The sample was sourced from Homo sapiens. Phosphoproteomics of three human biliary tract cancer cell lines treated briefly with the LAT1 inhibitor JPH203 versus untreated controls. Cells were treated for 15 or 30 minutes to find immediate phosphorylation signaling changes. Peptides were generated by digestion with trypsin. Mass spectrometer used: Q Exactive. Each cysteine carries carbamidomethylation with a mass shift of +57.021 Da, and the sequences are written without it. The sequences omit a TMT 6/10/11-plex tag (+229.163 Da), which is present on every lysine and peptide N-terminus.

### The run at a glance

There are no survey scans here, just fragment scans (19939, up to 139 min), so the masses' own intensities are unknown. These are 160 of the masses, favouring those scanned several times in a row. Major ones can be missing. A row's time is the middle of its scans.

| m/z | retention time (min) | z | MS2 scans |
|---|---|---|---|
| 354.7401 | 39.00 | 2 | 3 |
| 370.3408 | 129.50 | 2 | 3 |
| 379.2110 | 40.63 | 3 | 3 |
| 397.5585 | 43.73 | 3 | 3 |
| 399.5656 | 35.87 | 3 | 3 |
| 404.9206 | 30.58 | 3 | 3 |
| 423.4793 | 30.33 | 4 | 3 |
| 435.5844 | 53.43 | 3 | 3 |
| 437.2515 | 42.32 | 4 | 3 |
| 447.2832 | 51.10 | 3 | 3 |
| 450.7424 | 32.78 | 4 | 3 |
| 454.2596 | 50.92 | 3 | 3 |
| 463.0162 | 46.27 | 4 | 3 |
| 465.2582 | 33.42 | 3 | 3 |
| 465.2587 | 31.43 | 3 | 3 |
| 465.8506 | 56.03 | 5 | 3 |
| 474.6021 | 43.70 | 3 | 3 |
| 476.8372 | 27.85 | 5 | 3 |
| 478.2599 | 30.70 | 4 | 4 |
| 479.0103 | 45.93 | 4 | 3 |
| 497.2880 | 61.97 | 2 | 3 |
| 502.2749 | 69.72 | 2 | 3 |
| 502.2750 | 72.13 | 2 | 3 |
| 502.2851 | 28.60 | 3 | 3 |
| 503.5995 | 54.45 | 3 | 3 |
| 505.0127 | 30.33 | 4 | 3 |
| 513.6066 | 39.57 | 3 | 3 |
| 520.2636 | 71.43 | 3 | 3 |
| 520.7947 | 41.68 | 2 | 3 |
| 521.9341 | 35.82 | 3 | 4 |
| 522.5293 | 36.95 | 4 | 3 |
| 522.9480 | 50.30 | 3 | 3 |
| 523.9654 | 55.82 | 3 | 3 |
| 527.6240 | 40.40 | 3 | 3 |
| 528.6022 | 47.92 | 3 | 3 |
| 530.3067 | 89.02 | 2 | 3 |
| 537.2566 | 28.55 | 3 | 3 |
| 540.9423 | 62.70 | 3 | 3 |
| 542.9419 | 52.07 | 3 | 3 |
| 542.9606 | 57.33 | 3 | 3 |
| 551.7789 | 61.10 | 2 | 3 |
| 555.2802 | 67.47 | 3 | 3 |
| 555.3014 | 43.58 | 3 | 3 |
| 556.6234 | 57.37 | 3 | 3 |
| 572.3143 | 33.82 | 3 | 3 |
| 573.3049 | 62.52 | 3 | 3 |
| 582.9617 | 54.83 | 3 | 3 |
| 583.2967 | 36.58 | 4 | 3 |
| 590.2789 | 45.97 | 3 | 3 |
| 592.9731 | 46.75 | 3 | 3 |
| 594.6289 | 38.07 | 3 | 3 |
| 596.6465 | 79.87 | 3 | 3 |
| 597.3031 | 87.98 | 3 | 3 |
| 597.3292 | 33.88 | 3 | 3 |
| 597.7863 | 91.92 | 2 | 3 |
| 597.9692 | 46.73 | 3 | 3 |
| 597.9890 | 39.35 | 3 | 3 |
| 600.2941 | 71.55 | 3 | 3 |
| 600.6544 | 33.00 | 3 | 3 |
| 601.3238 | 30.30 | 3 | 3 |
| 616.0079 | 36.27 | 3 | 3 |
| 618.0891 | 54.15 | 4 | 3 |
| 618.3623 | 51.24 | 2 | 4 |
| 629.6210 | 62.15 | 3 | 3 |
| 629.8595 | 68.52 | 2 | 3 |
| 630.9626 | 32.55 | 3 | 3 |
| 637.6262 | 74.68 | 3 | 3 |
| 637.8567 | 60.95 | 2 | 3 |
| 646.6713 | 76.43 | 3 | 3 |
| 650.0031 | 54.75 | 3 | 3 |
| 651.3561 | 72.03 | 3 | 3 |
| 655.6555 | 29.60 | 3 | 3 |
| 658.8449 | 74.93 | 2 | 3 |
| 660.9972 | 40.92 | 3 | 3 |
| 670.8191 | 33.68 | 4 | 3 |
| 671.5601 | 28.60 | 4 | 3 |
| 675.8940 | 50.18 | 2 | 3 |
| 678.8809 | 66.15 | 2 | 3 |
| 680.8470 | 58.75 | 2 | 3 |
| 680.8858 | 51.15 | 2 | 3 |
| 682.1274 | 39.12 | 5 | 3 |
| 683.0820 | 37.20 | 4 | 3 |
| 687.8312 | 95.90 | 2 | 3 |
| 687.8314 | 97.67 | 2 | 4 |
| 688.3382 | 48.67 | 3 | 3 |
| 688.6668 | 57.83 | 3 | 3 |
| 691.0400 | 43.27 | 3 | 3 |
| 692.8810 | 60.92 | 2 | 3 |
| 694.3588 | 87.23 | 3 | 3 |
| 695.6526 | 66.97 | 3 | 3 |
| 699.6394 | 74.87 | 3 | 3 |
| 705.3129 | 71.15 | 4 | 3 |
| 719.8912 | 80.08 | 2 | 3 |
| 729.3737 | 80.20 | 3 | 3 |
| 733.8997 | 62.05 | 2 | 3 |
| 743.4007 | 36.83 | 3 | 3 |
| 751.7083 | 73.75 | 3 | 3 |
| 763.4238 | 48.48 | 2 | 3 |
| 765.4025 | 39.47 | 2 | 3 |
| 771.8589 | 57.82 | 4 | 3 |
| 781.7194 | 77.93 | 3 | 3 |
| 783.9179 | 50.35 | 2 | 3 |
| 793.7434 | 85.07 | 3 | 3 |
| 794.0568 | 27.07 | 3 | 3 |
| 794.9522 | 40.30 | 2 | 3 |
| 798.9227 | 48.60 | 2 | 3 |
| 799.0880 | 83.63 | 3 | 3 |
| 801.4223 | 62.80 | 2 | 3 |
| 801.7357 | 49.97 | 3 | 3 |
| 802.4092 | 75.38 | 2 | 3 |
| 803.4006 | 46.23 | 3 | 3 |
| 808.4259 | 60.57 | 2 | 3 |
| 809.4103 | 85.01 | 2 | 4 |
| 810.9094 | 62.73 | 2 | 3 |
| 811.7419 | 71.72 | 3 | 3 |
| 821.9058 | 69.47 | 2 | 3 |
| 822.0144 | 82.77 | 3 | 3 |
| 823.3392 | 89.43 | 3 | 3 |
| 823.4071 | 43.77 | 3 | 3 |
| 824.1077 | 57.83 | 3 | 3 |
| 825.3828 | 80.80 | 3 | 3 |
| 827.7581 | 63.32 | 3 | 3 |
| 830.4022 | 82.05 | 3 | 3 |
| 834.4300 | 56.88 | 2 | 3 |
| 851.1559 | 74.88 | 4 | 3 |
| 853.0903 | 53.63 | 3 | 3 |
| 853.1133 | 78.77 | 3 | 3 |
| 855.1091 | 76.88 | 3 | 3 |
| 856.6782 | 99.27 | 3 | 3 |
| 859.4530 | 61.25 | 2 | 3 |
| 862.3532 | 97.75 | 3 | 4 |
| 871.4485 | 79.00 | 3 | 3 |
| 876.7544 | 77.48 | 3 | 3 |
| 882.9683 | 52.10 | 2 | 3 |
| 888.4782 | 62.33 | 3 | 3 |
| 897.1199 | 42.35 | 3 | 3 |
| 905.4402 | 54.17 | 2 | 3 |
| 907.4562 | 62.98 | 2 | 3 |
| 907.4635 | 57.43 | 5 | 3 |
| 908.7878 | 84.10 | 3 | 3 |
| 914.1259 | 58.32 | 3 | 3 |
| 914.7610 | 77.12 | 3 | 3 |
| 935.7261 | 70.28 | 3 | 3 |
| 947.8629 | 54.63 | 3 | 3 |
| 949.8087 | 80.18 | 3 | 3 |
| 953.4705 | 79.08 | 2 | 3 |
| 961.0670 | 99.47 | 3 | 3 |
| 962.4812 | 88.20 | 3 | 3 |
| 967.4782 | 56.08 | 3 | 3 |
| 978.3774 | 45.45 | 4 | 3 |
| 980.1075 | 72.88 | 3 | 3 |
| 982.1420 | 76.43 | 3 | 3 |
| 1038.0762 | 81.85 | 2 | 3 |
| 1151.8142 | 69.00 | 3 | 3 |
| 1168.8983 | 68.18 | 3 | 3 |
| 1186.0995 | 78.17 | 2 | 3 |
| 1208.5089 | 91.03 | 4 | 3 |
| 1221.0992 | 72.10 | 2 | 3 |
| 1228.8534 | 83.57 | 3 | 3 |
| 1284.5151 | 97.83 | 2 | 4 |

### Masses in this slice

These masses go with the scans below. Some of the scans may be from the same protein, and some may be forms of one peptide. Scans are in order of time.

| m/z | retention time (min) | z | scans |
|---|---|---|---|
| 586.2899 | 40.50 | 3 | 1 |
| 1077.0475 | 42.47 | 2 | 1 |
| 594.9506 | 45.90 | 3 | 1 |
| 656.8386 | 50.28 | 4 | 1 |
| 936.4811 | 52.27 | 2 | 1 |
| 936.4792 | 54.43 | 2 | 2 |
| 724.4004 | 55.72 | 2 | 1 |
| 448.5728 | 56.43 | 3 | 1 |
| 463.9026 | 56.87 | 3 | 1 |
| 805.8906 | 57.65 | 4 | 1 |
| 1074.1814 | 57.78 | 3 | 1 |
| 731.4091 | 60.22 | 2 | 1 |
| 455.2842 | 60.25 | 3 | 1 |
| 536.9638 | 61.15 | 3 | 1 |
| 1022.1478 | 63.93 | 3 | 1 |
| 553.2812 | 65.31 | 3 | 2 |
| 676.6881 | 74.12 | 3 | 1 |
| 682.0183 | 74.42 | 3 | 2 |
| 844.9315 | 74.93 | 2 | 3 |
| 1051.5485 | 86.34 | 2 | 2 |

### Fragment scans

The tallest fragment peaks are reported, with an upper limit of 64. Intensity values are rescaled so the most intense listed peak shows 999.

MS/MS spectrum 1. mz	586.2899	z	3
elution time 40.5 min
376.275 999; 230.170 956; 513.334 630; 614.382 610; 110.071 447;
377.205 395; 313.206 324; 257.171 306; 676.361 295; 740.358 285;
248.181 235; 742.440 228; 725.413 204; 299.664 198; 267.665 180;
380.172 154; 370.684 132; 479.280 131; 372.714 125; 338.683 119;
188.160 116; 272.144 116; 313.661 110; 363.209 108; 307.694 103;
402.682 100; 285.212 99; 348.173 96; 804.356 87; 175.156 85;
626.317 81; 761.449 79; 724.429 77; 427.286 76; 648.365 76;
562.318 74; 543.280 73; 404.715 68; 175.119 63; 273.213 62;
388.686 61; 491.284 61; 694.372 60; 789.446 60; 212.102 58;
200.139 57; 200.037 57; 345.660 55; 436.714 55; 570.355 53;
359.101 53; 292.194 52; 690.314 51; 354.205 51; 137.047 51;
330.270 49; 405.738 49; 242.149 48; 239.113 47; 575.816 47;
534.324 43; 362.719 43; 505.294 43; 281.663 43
Peak assignments: y1 +K 376.28, y2 +H 513.33, y2^2 257.17, y3 +T 614.38, y3^2 307.69, y4 +Q 742.44, b1 +M[Oxidation] 377.21, y4-18 724.43, y4-17 725.41, y4-18^2 362.72, y4-17^2 363.21, b3-98 543.28, b4-98 690.31, b5-98 804.36, internal-TH 239.11, internal-IQ 242.15, imm H 110.07, intact tag 230.17
Shortlist:
#1 M[Oxidation]PS[Phospho]M[Oxidation]NIQTHK (99%)
From: Neuroblast differentiation-associated protein AHNAK (AHNAK, Q09666)

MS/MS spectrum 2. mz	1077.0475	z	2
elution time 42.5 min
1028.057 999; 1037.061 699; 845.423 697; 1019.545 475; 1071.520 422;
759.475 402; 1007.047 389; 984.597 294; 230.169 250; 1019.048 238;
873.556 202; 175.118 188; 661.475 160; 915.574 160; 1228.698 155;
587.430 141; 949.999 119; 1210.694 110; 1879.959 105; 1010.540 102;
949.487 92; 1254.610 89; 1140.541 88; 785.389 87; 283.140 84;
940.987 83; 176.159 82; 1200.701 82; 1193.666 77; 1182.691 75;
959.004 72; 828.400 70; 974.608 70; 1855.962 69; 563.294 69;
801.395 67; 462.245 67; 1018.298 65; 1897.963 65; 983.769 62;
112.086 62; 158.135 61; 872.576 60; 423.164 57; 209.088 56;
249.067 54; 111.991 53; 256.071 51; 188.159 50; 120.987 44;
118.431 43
Peak assignments: y1 +R 175.12, y3 +WT 462.25, y4 +T 563.29, y7 +PGQ 845.42, y9 +PE 1071.52, b1 +K 587.43, b3 +GD 759.48, b4 +R 915.57, y7-17 828.40, y10-98 1140.54, b5-98 984.60, b7-98 1210.69, precursor-98^2 1028.06, internal-PGQ 283.14, imm R-17 112.09, intact tag 230.17
Shortlist:
#1 KGDRS[Phospho]PEPGQTWTR (99%)
From: Neuroblast differentiation-associated protein AHNAK (AHNAK, Q09666)

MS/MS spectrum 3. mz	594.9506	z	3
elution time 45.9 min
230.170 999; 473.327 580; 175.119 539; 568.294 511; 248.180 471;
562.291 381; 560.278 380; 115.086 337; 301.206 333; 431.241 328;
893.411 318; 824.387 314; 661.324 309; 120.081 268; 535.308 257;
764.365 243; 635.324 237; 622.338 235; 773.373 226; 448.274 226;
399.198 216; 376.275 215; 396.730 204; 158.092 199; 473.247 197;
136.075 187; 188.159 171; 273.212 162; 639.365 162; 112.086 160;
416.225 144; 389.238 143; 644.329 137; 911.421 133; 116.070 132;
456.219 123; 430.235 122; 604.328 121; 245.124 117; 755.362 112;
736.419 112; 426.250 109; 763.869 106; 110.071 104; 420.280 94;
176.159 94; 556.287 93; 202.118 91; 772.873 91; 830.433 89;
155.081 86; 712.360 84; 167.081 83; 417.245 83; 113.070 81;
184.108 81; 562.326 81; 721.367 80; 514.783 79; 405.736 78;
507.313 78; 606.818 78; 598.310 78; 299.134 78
Peak assignments: nothing assigned
Shortlist: unknown

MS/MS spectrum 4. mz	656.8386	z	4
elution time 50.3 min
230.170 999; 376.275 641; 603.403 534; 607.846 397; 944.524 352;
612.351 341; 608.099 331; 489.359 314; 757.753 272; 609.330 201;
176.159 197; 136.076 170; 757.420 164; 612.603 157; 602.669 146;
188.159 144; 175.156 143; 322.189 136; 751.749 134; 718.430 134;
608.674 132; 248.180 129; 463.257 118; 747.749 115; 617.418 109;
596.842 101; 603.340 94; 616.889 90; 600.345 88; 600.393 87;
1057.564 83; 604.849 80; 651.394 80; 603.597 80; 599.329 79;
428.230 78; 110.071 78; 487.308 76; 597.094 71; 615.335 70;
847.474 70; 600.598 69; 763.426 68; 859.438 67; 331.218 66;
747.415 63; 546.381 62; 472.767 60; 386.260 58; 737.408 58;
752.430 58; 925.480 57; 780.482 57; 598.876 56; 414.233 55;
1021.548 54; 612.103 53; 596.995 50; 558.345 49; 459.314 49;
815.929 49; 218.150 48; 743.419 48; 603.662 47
Peak assignments: y1 +K 376.28, y2 +L 489.36, y3 +G 546.38, y4 +G 603.40, y5 +D 718.43, y6 +E 847.47, y7 +P 944.52, y7^2 472.77, y8^2 +K 651.39, b1 +T 331.22, b4-98^2 322.19, intact tag 230.17
Shortlist:
#1 TSS[Phospho]RVNS[Phospho]TTKPEDGGLK (25%)
#2 TS[Phospho]SRVNS[Phospho]TTKPEDGGLK (25%)
#3 TSS[Phospho]RVNSTT[Phospho]KPEDGGLK (10%)
#4 TSS[Phospho]RVNST[Phospho]TKPEDGGLK (10%)
#5 another sequence or form (30%)
These differ only in where the modification sits.
From: DDB1- and CUL4-associated factor 1 (DCAF1, Q9Y4B6), if the peptide is right

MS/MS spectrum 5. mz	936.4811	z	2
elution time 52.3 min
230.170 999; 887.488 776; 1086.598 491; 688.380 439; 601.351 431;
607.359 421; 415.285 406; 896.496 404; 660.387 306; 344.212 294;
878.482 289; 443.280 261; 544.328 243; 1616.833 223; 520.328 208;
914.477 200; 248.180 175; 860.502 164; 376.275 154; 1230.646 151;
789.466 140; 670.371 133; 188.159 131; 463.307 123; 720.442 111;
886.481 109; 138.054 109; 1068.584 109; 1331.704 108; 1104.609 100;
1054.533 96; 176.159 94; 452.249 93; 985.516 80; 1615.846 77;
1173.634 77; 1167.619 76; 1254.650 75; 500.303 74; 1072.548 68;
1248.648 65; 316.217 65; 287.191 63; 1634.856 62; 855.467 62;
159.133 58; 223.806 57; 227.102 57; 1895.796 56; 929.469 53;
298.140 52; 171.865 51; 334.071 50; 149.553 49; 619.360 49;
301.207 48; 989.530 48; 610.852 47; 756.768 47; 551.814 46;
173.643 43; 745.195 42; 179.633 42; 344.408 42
Peak assignments: y1 +K 376.28, y2 +S 463.31, y3 +G 520.33, y4 +S 607.36, y5 +I 720.44, b1 +G 287.19, b2 +G 344.21, b3 +V 443.28, b4 +T 544.33, b5 +G 601.35, b6 +S 688.38, b8 +PE 914.48, b9 +A 985.52, y6-98 789.47, y7-98 860.50, y9-98 1086.60, y10-98 1173.63, y11-98 1230.65, y12-98 1331.70, b6-18 670.37, b10-98 1054.53, b11-98 1167.62, b12-98 1254.65, a2 316.22, a3 415.29, a6 660.39, a8 886.48, precursor-98^2 887.49, internal-PE 227.10, internal-PEA 298.14, intact tag 230.17
Shortlist:
#1 GGVTGSPEAS[Phospho]ISGSK (99%)
From: Neuroblast differentiation-associated protein AHNAK (AHNAK, Q09666)

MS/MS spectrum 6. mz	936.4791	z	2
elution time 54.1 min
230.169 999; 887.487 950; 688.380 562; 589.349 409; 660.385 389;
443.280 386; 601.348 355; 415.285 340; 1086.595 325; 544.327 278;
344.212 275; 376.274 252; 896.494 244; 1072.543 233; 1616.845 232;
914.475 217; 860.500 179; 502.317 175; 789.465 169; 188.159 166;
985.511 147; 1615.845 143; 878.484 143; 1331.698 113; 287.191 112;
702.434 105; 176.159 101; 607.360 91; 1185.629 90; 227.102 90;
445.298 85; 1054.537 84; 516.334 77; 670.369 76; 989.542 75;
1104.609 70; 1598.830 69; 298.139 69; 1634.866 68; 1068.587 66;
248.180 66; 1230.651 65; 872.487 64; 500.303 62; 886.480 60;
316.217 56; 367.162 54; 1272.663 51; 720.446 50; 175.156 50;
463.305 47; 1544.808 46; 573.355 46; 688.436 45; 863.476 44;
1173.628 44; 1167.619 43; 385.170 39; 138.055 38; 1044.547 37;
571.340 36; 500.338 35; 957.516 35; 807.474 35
The same precursor as scan 5, but 2 min later. A modification may sit on another residue here, which would move the fragments between the two sites. Shared peaks include scan 5's b2, b3, b4, b5, b6, b8, b9 and y1.
Peak assignments: y1 +K 376.27, b1 +G 287.19, b2 +G 344.21, b3 +V 443.28, b4 +T 544.33, b5 +G 601.35, b6 +S 688.38, b8 +PE 914.48, b9 +A 985.51, b10 +S 1072.54, b11 +I 1185.63, b12 +S 1272.66, y2-98 445.30, y3-98 502.32, y4-98 589.35, y5-98 702.43, y6-98 789.47, y7-98 860.50, y8-98 989.54, y9-98 1086.60, y10-98 1173.63, y11-98 1230.65, y12-98 1331.70, b6-18 670.37, b10-18 1054.54, b11-18 1167.62, a2 316.22, a3 415.29, a4 516.33, a5 573.36, a6 660.39, a8 886.48, a9 957.52, a10 1044.55, precursor-98^2 887.49, internal-PE 227.10, internal-PEA 298.14, internal-SPEA 385.17, intact tag 230.17
Shortlist:
#1 GGVTGSPEASISGS[Phospho]K (95%)
From: Neuroblast differentiation-associated protein AHNAK (AHNAK, Q09666)

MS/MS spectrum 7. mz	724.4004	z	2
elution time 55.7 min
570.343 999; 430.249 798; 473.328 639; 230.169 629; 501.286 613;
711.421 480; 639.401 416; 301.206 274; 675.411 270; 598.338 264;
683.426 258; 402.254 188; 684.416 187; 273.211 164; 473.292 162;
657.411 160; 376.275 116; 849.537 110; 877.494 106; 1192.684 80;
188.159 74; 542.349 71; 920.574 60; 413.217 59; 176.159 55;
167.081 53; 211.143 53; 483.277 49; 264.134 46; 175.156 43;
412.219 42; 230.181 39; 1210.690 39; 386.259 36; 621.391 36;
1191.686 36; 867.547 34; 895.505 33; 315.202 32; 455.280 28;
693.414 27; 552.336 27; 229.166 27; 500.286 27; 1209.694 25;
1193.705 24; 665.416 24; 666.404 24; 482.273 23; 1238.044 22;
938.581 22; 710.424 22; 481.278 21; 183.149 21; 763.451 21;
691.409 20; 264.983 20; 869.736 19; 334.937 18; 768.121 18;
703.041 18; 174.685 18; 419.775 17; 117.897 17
Peak assignments: y1 +K 376.28, y2 +P 473.33, b1 +A 301.21, b2 +E 430.25, b3 +A 501.29, b4 +P 598.34, b5 +L 711.42, y3-98 542.35, y4-98 639.40, y6-98 849.54, y7-98 920.57, b3-18 483.28, b5-18 693.41, b7-98 877.49, a1 273.21, a2 402.25, a3 473.29, a4 570.34, a5 683.43, precursor-98^2 675.41, internal-PL-28 183.15, internal-PL 211.14, intact tag 230.17
Shortlist:
#1 AEAPLPS[Phospho]PK (99%)
From: Neuroblast differentiation-associated protein AHNAK (AHNAK, Q09666)

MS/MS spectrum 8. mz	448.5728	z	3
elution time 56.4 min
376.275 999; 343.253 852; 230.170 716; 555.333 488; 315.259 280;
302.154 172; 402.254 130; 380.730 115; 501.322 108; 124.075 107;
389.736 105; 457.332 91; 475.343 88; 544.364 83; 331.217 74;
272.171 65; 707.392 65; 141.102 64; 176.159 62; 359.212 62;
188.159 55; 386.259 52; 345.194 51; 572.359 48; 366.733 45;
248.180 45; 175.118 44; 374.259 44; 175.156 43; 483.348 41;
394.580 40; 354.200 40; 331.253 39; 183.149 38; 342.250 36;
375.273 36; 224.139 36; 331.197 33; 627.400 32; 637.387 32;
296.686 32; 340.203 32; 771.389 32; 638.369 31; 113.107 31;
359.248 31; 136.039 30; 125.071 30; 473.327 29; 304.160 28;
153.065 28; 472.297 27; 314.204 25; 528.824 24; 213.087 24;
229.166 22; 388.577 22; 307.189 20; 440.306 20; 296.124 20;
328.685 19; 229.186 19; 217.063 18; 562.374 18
Peak assignments: y1 +K 376.28, y2 +V 475.34, b1 +L 343.25, b2 +P 440.31, b3 +D 555.33, y1-17 359.25, y2-18 457.33, y3-98 544.36, b4-64 638.37, b5-98 771.39, a1 315.26, internal-PD 213.09, intact tag 230.17
Shortlist:
#1 LPDM[Oxidation]S[Phospho]VK (99%)
From: Neuroblast differentiation-associated protein AHNAK (AHNAK, Q09666)

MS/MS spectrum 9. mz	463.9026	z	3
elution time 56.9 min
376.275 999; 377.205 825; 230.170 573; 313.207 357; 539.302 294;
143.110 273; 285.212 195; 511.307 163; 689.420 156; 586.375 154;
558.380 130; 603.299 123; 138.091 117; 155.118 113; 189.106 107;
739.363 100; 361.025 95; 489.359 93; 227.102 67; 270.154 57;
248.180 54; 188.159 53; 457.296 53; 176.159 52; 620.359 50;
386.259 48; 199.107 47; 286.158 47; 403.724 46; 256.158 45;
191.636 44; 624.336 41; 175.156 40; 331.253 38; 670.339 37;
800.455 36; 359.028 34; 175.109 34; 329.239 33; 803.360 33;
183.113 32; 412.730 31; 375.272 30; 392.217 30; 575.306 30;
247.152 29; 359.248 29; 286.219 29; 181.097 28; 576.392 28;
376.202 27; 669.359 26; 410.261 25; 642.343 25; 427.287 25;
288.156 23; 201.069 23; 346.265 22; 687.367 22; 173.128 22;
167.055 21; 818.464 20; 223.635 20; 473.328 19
Peak assignments: y1 +K 376.28, y2 +I 489.36, b1 +M[Oxidation] 377.21, b3 +PE 603.30, y1-17 359.25, y3-98 558.38, y4-98 689.42, y5-98 818.46, b2-64 410.26, b3-64 539.30, b4-64 670.34, b5-98 803.36, a3 575.31, intact tag 230.17
Shortlist:
#1 M[Oxidation]PEMS[Phospho]IK (99%)
From: Neuroblast differentiation-associated protein AHNAK (AHNAK, Q09666)

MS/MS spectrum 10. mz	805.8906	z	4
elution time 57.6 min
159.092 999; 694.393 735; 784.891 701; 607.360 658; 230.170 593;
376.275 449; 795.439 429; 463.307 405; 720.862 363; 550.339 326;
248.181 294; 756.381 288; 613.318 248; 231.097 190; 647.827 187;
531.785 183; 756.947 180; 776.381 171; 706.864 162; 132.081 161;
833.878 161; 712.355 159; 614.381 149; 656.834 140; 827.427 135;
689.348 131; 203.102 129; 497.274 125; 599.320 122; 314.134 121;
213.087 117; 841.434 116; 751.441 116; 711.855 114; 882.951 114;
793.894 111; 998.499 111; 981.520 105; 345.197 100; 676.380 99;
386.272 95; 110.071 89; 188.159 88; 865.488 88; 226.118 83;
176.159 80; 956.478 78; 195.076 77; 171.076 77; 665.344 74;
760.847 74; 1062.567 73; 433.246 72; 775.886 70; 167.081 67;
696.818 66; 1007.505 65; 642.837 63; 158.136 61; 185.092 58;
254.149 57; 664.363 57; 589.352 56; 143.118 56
Peak assignments: y1 +K 376.28, y2 +S 463.31, y3 +S 550.34, y4 +G 607.36, y5 +S 694.39, y6 +T 795.44, y7 +W 981.52, b1 +R 386.27, b3 +VE 614.38, b4 +H 751.44, b5 +N 865.49, b5^2 433.25, b6^2 +Q 497.27, b12^2 833.88, y4-18 589.35, y5-18 676.38, b7-98 1062.57, b7-98^2 531.79, b8-98^2 613.32, b9-98^2 656.83, b9-18^2 696.82, b10-98^2 720.86, b10-18^2 760.85, b11-98^2 756.38, b12-98^2 784.89, b13-98^2 841.43, b15-98^2 956.48, internal-TE-28 203.10, internal-TE-18 213.09, internal-TE 231.10, imm H 110.07, imm W 159.09, intact tag 230.17
Shortlist:
#1 RVEHNQS[Phospho]YSQAGITETEWTSGSSK (98%)
From: Lamina-associated polypeptide 2, isoforms beta/gamma (TMPO, P42167)

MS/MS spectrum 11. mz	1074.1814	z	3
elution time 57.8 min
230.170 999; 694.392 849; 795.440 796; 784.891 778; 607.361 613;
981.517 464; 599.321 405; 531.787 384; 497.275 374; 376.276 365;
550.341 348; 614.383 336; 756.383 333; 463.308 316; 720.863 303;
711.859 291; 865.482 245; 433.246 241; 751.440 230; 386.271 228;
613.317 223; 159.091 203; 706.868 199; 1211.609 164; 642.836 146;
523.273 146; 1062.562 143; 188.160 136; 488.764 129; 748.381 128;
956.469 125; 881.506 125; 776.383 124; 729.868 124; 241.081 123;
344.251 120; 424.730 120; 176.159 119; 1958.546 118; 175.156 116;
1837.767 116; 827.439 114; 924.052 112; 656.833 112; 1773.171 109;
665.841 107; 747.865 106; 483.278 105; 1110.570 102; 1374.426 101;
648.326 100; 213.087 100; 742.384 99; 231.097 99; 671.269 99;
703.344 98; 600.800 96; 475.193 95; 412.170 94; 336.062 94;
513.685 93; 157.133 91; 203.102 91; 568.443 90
The same neutral mass as scan 10, in a different charge state and at about the same time. Recurring here: scan 10's b6^2, y1, y2, y3, y4, y5, y6 and y7.
Peak assignments: y1 +K 376.28, y2 +S 463.31, y3 +S 550.34, y4 +G 607.36, y5 +S 694.39, y6 +T 795.44, y7 +W 981.52, y8 +E 1110.57, y9 +T 1211.61, b1 +R 386.27, b3 +VE 614.38, b4 +H 751.44, b5 +N 865.48, b5^2 433.25, b6^2 +Q 497.28, b5-17^2 424.73, b6-17^2 488.76, b7-98 1062.56, b7-98^2 531.79, b8-98^2 613.32, b9-98^2 656.83, b10-98^2 720.86, b11-98^2 756.38, b12-98^2 784.89, internal-TE-28 203.10, internal-TE-18 213.09, internal-TE 231.10, imm W 159.09, intact tag 230.17
Shortlist:
#1 RVEHNQS[Phospho]YSQAGITETEWTSGSSK (99%)
From: Lamina-associated polypeptide 2, isoforms beta/gamma (TMPO, P42167)

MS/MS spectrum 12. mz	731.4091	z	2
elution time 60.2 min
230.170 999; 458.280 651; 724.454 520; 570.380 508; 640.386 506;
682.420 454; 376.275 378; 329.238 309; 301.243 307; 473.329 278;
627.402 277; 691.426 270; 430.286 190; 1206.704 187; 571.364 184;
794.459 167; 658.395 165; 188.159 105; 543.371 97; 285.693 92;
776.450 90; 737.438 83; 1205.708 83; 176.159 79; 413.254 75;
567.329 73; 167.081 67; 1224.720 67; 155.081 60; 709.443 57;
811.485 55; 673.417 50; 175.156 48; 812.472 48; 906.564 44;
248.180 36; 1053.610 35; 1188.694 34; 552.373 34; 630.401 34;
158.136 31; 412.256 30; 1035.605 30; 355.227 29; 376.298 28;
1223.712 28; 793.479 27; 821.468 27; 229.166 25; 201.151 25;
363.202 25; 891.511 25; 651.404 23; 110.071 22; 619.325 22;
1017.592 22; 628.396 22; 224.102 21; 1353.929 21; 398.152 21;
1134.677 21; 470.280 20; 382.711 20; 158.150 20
Peak assignments: y1 +K 376.28, y2 +P 473.33, y3 +P 570.38, y4 +G 627.40, y5 +P 724.45, b1 +V 329.24, b2 +E 458.28, b3 +L 571.36, y3-18 552.37, y6-98 793.48, y7-98 906.56, y8-98 1035.61, b4-98 640.39, b5-98 737.44, b6-98 794.46, b7-98 891.51, a1 301.24, a2 430.29, a3 543.37, precursor-98^2 682.42, internal-PG 155.08, intact tag 230.17
Shortlist:
#1 VELS[Phospho]PGPPK (90%)

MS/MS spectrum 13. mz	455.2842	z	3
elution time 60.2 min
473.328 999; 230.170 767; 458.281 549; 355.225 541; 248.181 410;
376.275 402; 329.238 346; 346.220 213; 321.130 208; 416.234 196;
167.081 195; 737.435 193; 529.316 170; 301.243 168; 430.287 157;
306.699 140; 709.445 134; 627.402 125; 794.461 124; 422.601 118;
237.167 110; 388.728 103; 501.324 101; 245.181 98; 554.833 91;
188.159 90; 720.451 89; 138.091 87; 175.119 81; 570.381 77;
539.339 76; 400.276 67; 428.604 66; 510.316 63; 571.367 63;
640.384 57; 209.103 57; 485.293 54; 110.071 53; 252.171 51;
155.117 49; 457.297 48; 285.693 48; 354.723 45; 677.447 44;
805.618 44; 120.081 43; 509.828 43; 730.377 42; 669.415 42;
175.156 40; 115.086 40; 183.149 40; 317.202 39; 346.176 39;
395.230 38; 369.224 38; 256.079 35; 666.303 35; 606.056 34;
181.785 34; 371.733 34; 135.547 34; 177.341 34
Peak assignments: y1 +K 376.28, y2 +P 473.33, y2^2 237.17, y3 +P 570.38, y3^2 285.69, y4 +G 627.40, b3 +LLD 571.37, b4 +S[Dehydrated] 640.38, b5 +P 737.44, b6 +G 794.46, y6-17^2 388.73, a5 709.45, intact tag 230.17
Shortlist:
#1 LLDS[Dehydrated]PGPPK (85%)
#2 another sequence or form (15%)
From: Transcription elongation factor A protein 3 (TCEA3, O75764)

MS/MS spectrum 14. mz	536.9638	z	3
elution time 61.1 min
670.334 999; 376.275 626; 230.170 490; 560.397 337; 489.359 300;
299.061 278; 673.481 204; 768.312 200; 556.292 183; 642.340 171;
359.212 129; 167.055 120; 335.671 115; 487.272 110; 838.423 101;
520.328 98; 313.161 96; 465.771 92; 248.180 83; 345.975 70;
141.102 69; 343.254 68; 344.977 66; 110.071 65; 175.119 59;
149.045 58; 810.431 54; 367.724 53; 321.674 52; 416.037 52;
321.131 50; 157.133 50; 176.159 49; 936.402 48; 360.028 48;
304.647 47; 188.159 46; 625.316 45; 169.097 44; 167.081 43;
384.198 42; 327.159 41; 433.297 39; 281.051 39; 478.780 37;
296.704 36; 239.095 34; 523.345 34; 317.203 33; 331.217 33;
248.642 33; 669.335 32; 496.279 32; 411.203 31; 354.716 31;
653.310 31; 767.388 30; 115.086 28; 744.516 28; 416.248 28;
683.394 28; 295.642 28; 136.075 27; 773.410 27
Peak assignments: y1 +K 376.28, y2 +I 489.36, y3 +A 560.40, y4 +L 673.48, y5 +A 744.52, b1 +E 359.21, b2 +Q 487.27, b4 +S[Phospho]N 768.31, b6 +PA 936.40, b3-98 556.29, b4-98 670.33, b5-98 767.39, b6-98 838.42, a1 331.22, internal-PA-28 141.10, internal-PA 169.10, intact tag 230.17
Shortlist:
#1 EQS[Phospho]NPALAIK (99%)
From: Cyclin-dependent kinase 7 (CDK7, P50613)

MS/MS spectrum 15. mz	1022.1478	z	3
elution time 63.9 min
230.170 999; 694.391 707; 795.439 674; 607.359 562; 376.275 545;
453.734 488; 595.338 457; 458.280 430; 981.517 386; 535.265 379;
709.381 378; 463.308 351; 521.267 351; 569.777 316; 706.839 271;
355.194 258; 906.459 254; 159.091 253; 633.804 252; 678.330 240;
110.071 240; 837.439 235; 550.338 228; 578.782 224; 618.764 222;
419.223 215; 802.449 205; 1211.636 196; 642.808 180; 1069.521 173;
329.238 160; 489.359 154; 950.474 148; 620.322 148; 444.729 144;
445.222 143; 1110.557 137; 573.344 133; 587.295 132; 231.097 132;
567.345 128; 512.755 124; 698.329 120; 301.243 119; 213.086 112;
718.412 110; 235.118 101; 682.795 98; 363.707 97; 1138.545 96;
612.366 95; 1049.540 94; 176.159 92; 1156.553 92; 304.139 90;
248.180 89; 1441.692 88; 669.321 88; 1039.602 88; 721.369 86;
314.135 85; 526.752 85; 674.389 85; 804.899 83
Compared with scan 11, this peptide measures about 156.10 Da lighter. The peaks in common include scan 11's y1, y2, y3, y4, y5, y6, y7 and y8. Shifted by that mass, divided by the ion's charge: scan 11's b3 to 458.28 (b2 here), b4 to 595.34 (b3 here), b5 to 709.38 (b4 here), b5^2 to 355.19 (b4^2 here), b6^2 to 419.22 (b5^2 here).
Peak assignments: y1 +K 376.28, y2 +S 463.31, y3 +S 550.34, y4 +G 607.36, y5 +S 694.39, y6 +T 795.44, y7 +W 981.52, y8 +E 1110.56, y11 +TET 1441.69, b1 +V 329.24, b2 +E 458.28, b3 +H 595.34, b4 +N 709.38, b4^2 355.19, b5 +Q 837.44, b5^2 419.22, b6-98 906.46, b6-98^2 453.73, b7-98 1069.52, b7-98^2 535.27, b8-98 1156.55, b8-98^2 578.78, b8-18^2 618.76, b9-98^2 642.81, b9-18^2 682.80, b10-98^2 678.33, b11-98^2 706.84, a1 301.24, a3 567.35, internal-TE-18 213.09, internal-TE 231.10, imm H 110.07, imm W 159.09, intact tag 230.17
Shortlist:
#1 VEHNQS[Phospho]YSQAGITETEWTSGSSK (99%)
From: Lamina-associated polypeptide 2, isoforms beta/gamma (TMPO, P42167)

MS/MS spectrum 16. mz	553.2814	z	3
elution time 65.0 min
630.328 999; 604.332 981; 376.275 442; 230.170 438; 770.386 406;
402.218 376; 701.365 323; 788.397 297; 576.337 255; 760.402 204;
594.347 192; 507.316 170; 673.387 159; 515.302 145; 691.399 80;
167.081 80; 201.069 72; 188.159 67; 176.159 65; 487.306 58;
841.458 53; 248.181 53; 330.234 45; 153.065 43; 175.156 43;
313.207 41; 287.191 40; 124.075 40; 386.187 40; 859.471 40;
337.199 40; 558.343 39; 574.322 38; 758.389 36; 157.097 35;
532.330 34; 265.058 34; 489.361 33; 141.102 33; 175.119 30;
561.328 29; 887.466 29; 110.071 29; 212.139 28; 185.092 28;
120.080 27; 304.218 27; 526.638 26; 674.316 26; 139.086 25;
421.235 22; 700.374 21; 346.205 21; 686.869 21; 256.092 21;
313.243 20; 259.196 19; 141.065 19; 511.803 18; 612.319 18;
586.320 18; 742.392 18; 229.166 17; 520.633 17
Peak assignments: y1 +K 376.28, y2 +M 507.32, y3 +S[Phospho] 674.32, y4^2 +P 386.19, b1 +G 287.19, b2 +D 402.22, b3 +L 515.30, b4 +D 630.33, b5 +A 701.37, b6 +S 788.40, b7 +V 887.47, y3-98 576.34, y4-98 673.39, y4-98^2 337.20, b4-18 612.32, b6-18 770.39, a1 259.20, a3 487.31, a6 760.40, a7 859.47, internal-PS[Phospho] 265.06, intact tag 230.17
Shortlist:
#1 GDLDASVPS[Phospho]MK (99%)
From: Neuroblast differentiation-associated protein AHNAK (AHNAK, Q09666)

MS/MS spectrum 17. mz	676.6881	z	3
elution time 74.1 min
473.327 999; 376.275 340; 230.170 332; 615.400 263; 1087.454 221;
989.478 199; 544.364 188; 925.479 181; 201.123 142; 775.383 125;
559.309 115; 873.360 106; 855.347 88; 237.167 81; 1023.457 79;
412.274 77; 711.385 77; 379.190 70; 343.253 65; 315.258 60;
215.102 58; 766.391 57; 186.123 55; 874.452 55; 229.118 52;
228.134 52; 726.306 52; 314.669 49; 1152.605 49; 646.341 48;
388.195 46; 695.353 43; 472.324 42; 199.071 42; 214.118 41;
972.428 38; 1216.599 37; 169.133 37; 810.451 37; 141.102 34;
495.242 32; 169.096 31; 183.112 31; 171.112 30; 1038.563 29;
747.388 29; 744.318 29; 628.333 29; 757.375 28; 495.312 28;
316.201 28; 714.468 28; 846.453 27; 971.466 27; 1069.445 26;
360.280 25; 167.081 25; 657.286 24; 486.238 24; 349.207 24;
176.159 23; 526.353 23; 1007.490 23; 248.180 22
Peak assignments: y1 +K 376.28, y2 +P 473.33, y2^2 237.17, y3 +A 544.36, y4 +A 615.40, y5 +V 714.47, b1 +I 343.25, b3 +S[Phospho]M[Oxidation] 657.29, b4 +S 744.32, b5 +E 873.36, b6 +V 972.43, b7 +D 1087.45, y3-18 526.35, b2-98 412.27, b3-98 559.31, b4-98 646.34, b4-18 726.31, b5-98 775.38, b5-18 855.35, b6-98 874.45, b7-98 989.48, b7-64 1023.46, b7-18 1069.45, b9-98 1216.60, a1 315.26, internal-AP-28 141.10, internal-AP 169.10, internal-VA 171.11, internal-NV-28 186.12, internal-EV-28 201.12, internal-NV 214.12, internal-VD 215.10, internal-LN 228.13, internal-EV 229.12, intact tag 230.17
Shortlist:
#1 IS[Phospho]M[Oxidation]SEVDLNVAAPK (99%)
From: Neuroblast differentiation-associated protein AHNAK (AHNAK, Q09666)

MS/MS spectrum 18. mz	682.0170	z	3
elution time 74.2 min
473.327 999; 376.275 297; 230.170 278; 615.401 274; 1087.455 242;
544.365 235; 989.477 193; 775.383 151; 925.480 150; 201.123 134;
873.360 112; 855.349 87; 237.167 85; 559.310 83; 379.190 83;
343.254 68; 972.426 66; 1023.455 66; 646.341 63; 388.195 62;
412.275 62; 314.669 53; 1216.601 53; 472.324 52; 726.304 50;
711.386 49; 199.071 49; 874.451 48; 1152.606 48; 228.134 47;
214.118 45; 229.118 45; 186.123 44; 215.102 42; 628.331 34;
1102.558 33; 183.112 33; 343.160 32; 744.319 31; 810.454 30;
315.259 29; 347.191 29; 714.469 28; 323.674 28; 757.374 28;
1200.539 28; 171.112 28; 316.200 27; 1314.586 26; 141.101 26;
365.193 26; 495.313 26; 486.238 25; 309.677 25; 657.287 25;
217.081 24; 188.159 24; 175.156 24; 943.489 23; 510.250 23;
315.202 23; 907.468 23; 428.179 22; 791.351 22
Peak assignments: y1 +K 376.28, y2 +P 473.33, y2^2 237.17, b1 +I 343.25, b2 +S[Phospho] 510.25, b3 +M[Oxidation] 657.29, b9 1314.59, b2-98 412.28, b3-98 559.31, b9-98 1216.60, a1 315.26, internal-QDV 343.16, intact tag 230.17
Shortlist:
#1 IS[Phospho]M[Oxidation]QDVDLSLGSPK (90%)
From: Neuroblast differentiation-associated protein AHNAK (AHNAK, Q09666)

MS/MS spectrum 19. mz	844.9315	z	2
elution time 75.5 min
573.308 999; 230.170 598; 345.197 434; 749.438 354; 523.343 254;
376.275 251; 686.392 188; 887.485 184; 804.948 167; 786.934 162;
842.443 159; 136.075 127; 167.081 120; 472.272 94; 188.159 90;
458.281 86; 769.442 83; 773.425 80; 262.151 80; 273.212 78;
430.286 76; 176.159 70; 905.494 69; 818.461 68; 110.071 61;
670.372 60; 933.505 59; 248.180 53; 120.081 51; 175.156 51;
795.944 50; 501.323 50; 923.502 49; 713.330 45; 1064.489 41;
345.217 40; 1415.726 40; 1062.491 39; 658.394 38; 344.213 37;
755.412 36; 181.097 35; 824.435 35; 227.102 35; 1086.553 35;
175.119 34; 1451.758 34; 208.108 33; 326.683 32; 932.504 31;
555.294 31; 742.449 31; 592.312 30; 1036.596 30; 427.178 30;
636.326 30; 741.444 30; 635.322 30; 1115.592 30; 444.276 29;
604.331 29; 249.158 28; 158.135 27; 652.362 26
Peak assignments: y1 +K 376.28, y2 +F 523.34, y4 +PE 749.44, b1 +D 345.20, b2 +I 458.28, b3 +D 573.31, b4 +I 686.39, b5 +S 773.43, y5-98 818.46, y6-98 905.49, b3-18 555.29, b5-18 755.41, b6-98 842.44, a2 430.29, a4 658.39, precursor-98^2 795.94, internal-PE 227.10, imm F 120.08, intact tag 230.17
Shortlist:
#1 DIDISS[Phospho]PEFK (99%)
From: Neuroblast differentiation-associated protein AHNAK (AHNAK, Q09666)

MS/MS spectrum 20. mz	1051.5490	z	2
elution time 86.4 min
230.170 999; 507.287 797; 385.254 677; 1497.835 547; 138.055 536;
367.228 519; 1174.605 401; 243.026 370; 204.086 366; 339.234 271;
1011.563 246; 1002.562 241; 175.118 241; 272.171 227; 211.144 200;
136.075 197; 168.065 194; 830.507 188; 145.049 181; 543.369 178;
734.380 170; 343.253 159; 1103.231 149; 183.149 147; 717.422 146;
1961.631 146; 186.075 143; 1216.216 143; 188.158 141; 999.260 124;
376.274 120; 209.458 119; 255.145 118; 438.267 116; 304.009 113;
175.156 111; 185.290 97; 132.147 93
Peak assignments: y1 +R 175.12, y2 +P 272.17, y3 +I 385.25, y6 +FSD 734.38, y10 1174.61, y13 +PIL 1497.84, b1 +H 367.23, b2 +A 438.27, y2-17 255.15, b3-98 507.29, b5-98 717.42, b6-98 830.51, a1 339.23, precursor-98^2 1002.56, internal-PI-28 183.15, internal-PI 211.14, intact tag 230.17
Shortlist:
#1 HAS[Phospho]PILPITEFSDIPR (99%)
From: Lamina-associated polypeptide 2, isoforms beta/gamma (TMPO, P42167)

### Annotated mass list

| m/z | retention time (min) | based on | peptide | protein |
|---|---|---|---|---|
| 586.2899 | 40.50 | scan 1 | M[Oxidation]PS[Phospho]M[Oxidation]NIQTHK | AHNAK |
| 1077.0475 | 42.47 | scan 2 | KGDRS[Phospho]PEPGQTWTR | AHNAK |
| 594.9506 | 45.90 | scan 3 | no label | - |
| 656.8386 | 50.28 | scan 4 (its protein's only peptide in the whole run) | TSS[Phospho]RVNS[Phospho]TTKPEDGGLK (only a guess) | DCAF1, if the peptide is right (rests on one peptide) |
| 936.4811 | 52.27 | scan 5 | GGVTGSPEAS[Phospho]ISGSK | AHNAK |
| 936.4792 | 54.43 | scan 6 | GGVTGSPEASISGS[Phospho]K | AHNAK |
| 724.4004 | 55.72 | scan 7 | AEAPLPS[Phospho]PK | AHNAK |
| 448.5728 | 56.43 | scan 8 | LPDM[Oxidation]S[Phospho]VK | AHNAK |
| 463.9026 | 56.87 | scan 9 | M[Oxidation]PEMS[Phospho]IK | AHNAK |
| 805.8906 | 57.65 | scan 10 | RVEHNQS[Phospho]YSQAGITETEWTSGSSK | TMPO |
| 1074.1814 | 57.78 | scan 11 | RVEHNQS[Phospho]YSQAGITETEWTSGSSK | TMPO |
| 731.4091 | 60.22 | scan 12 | VELS[Phospho]PGPPK | - |
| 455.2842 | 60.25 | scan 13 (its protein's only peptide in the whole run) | LLDS[Dehydrated]PGPPK | TCEA3 (rests on one peptide) |
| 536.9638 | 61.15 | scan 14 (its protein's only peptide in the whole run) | EQS[Phospho]NPALAIK | CDK7 (rests on one peptide) |
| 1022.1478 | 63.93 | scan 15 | VEHNQS[Phospho]YSQAGITETEWTSGSSK | TMPO |
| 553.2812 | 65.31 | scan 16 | GDLDASVPS[Phospho]MK | AHNAK |
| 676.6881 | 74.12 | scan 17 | IS[Phospho]M[Oxidation]SEVDLNVAAPK | AHNAK |
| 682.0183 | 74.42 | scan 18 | IS[Phospho]M[Oxidation]QDVDLSLGSPK | AHNAK |
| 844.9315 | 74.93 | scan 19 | DIDISS[Phospho]PEFK | AHNAK |
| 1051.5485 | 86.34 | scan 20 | HAS[Phospho]PILPITEFSDIPR | TMPO |

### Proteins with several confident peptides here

- Scans 1, 2, 5, 6, 7, 8, 9, 16, 17, 18 and 19: 10 peptides of Neuroblast differentiation-associated protein AHNAK (AHNAK, Q09666). These scans cover residues 89-102, 172-181, 500-513, 569-582, 687-693, 1441-1447, 1569-1578, 5104-5112, 5313-5323 and 5726-5740 of its 5890 residues.
- Scans 10, 11, 15 and 20: 3 peptides of Lamina-associated polypeptide 2, isoforms beta/gamma (TMPO, P42167). These scans cover residues 216-239 and 304-319 of its 454 residues.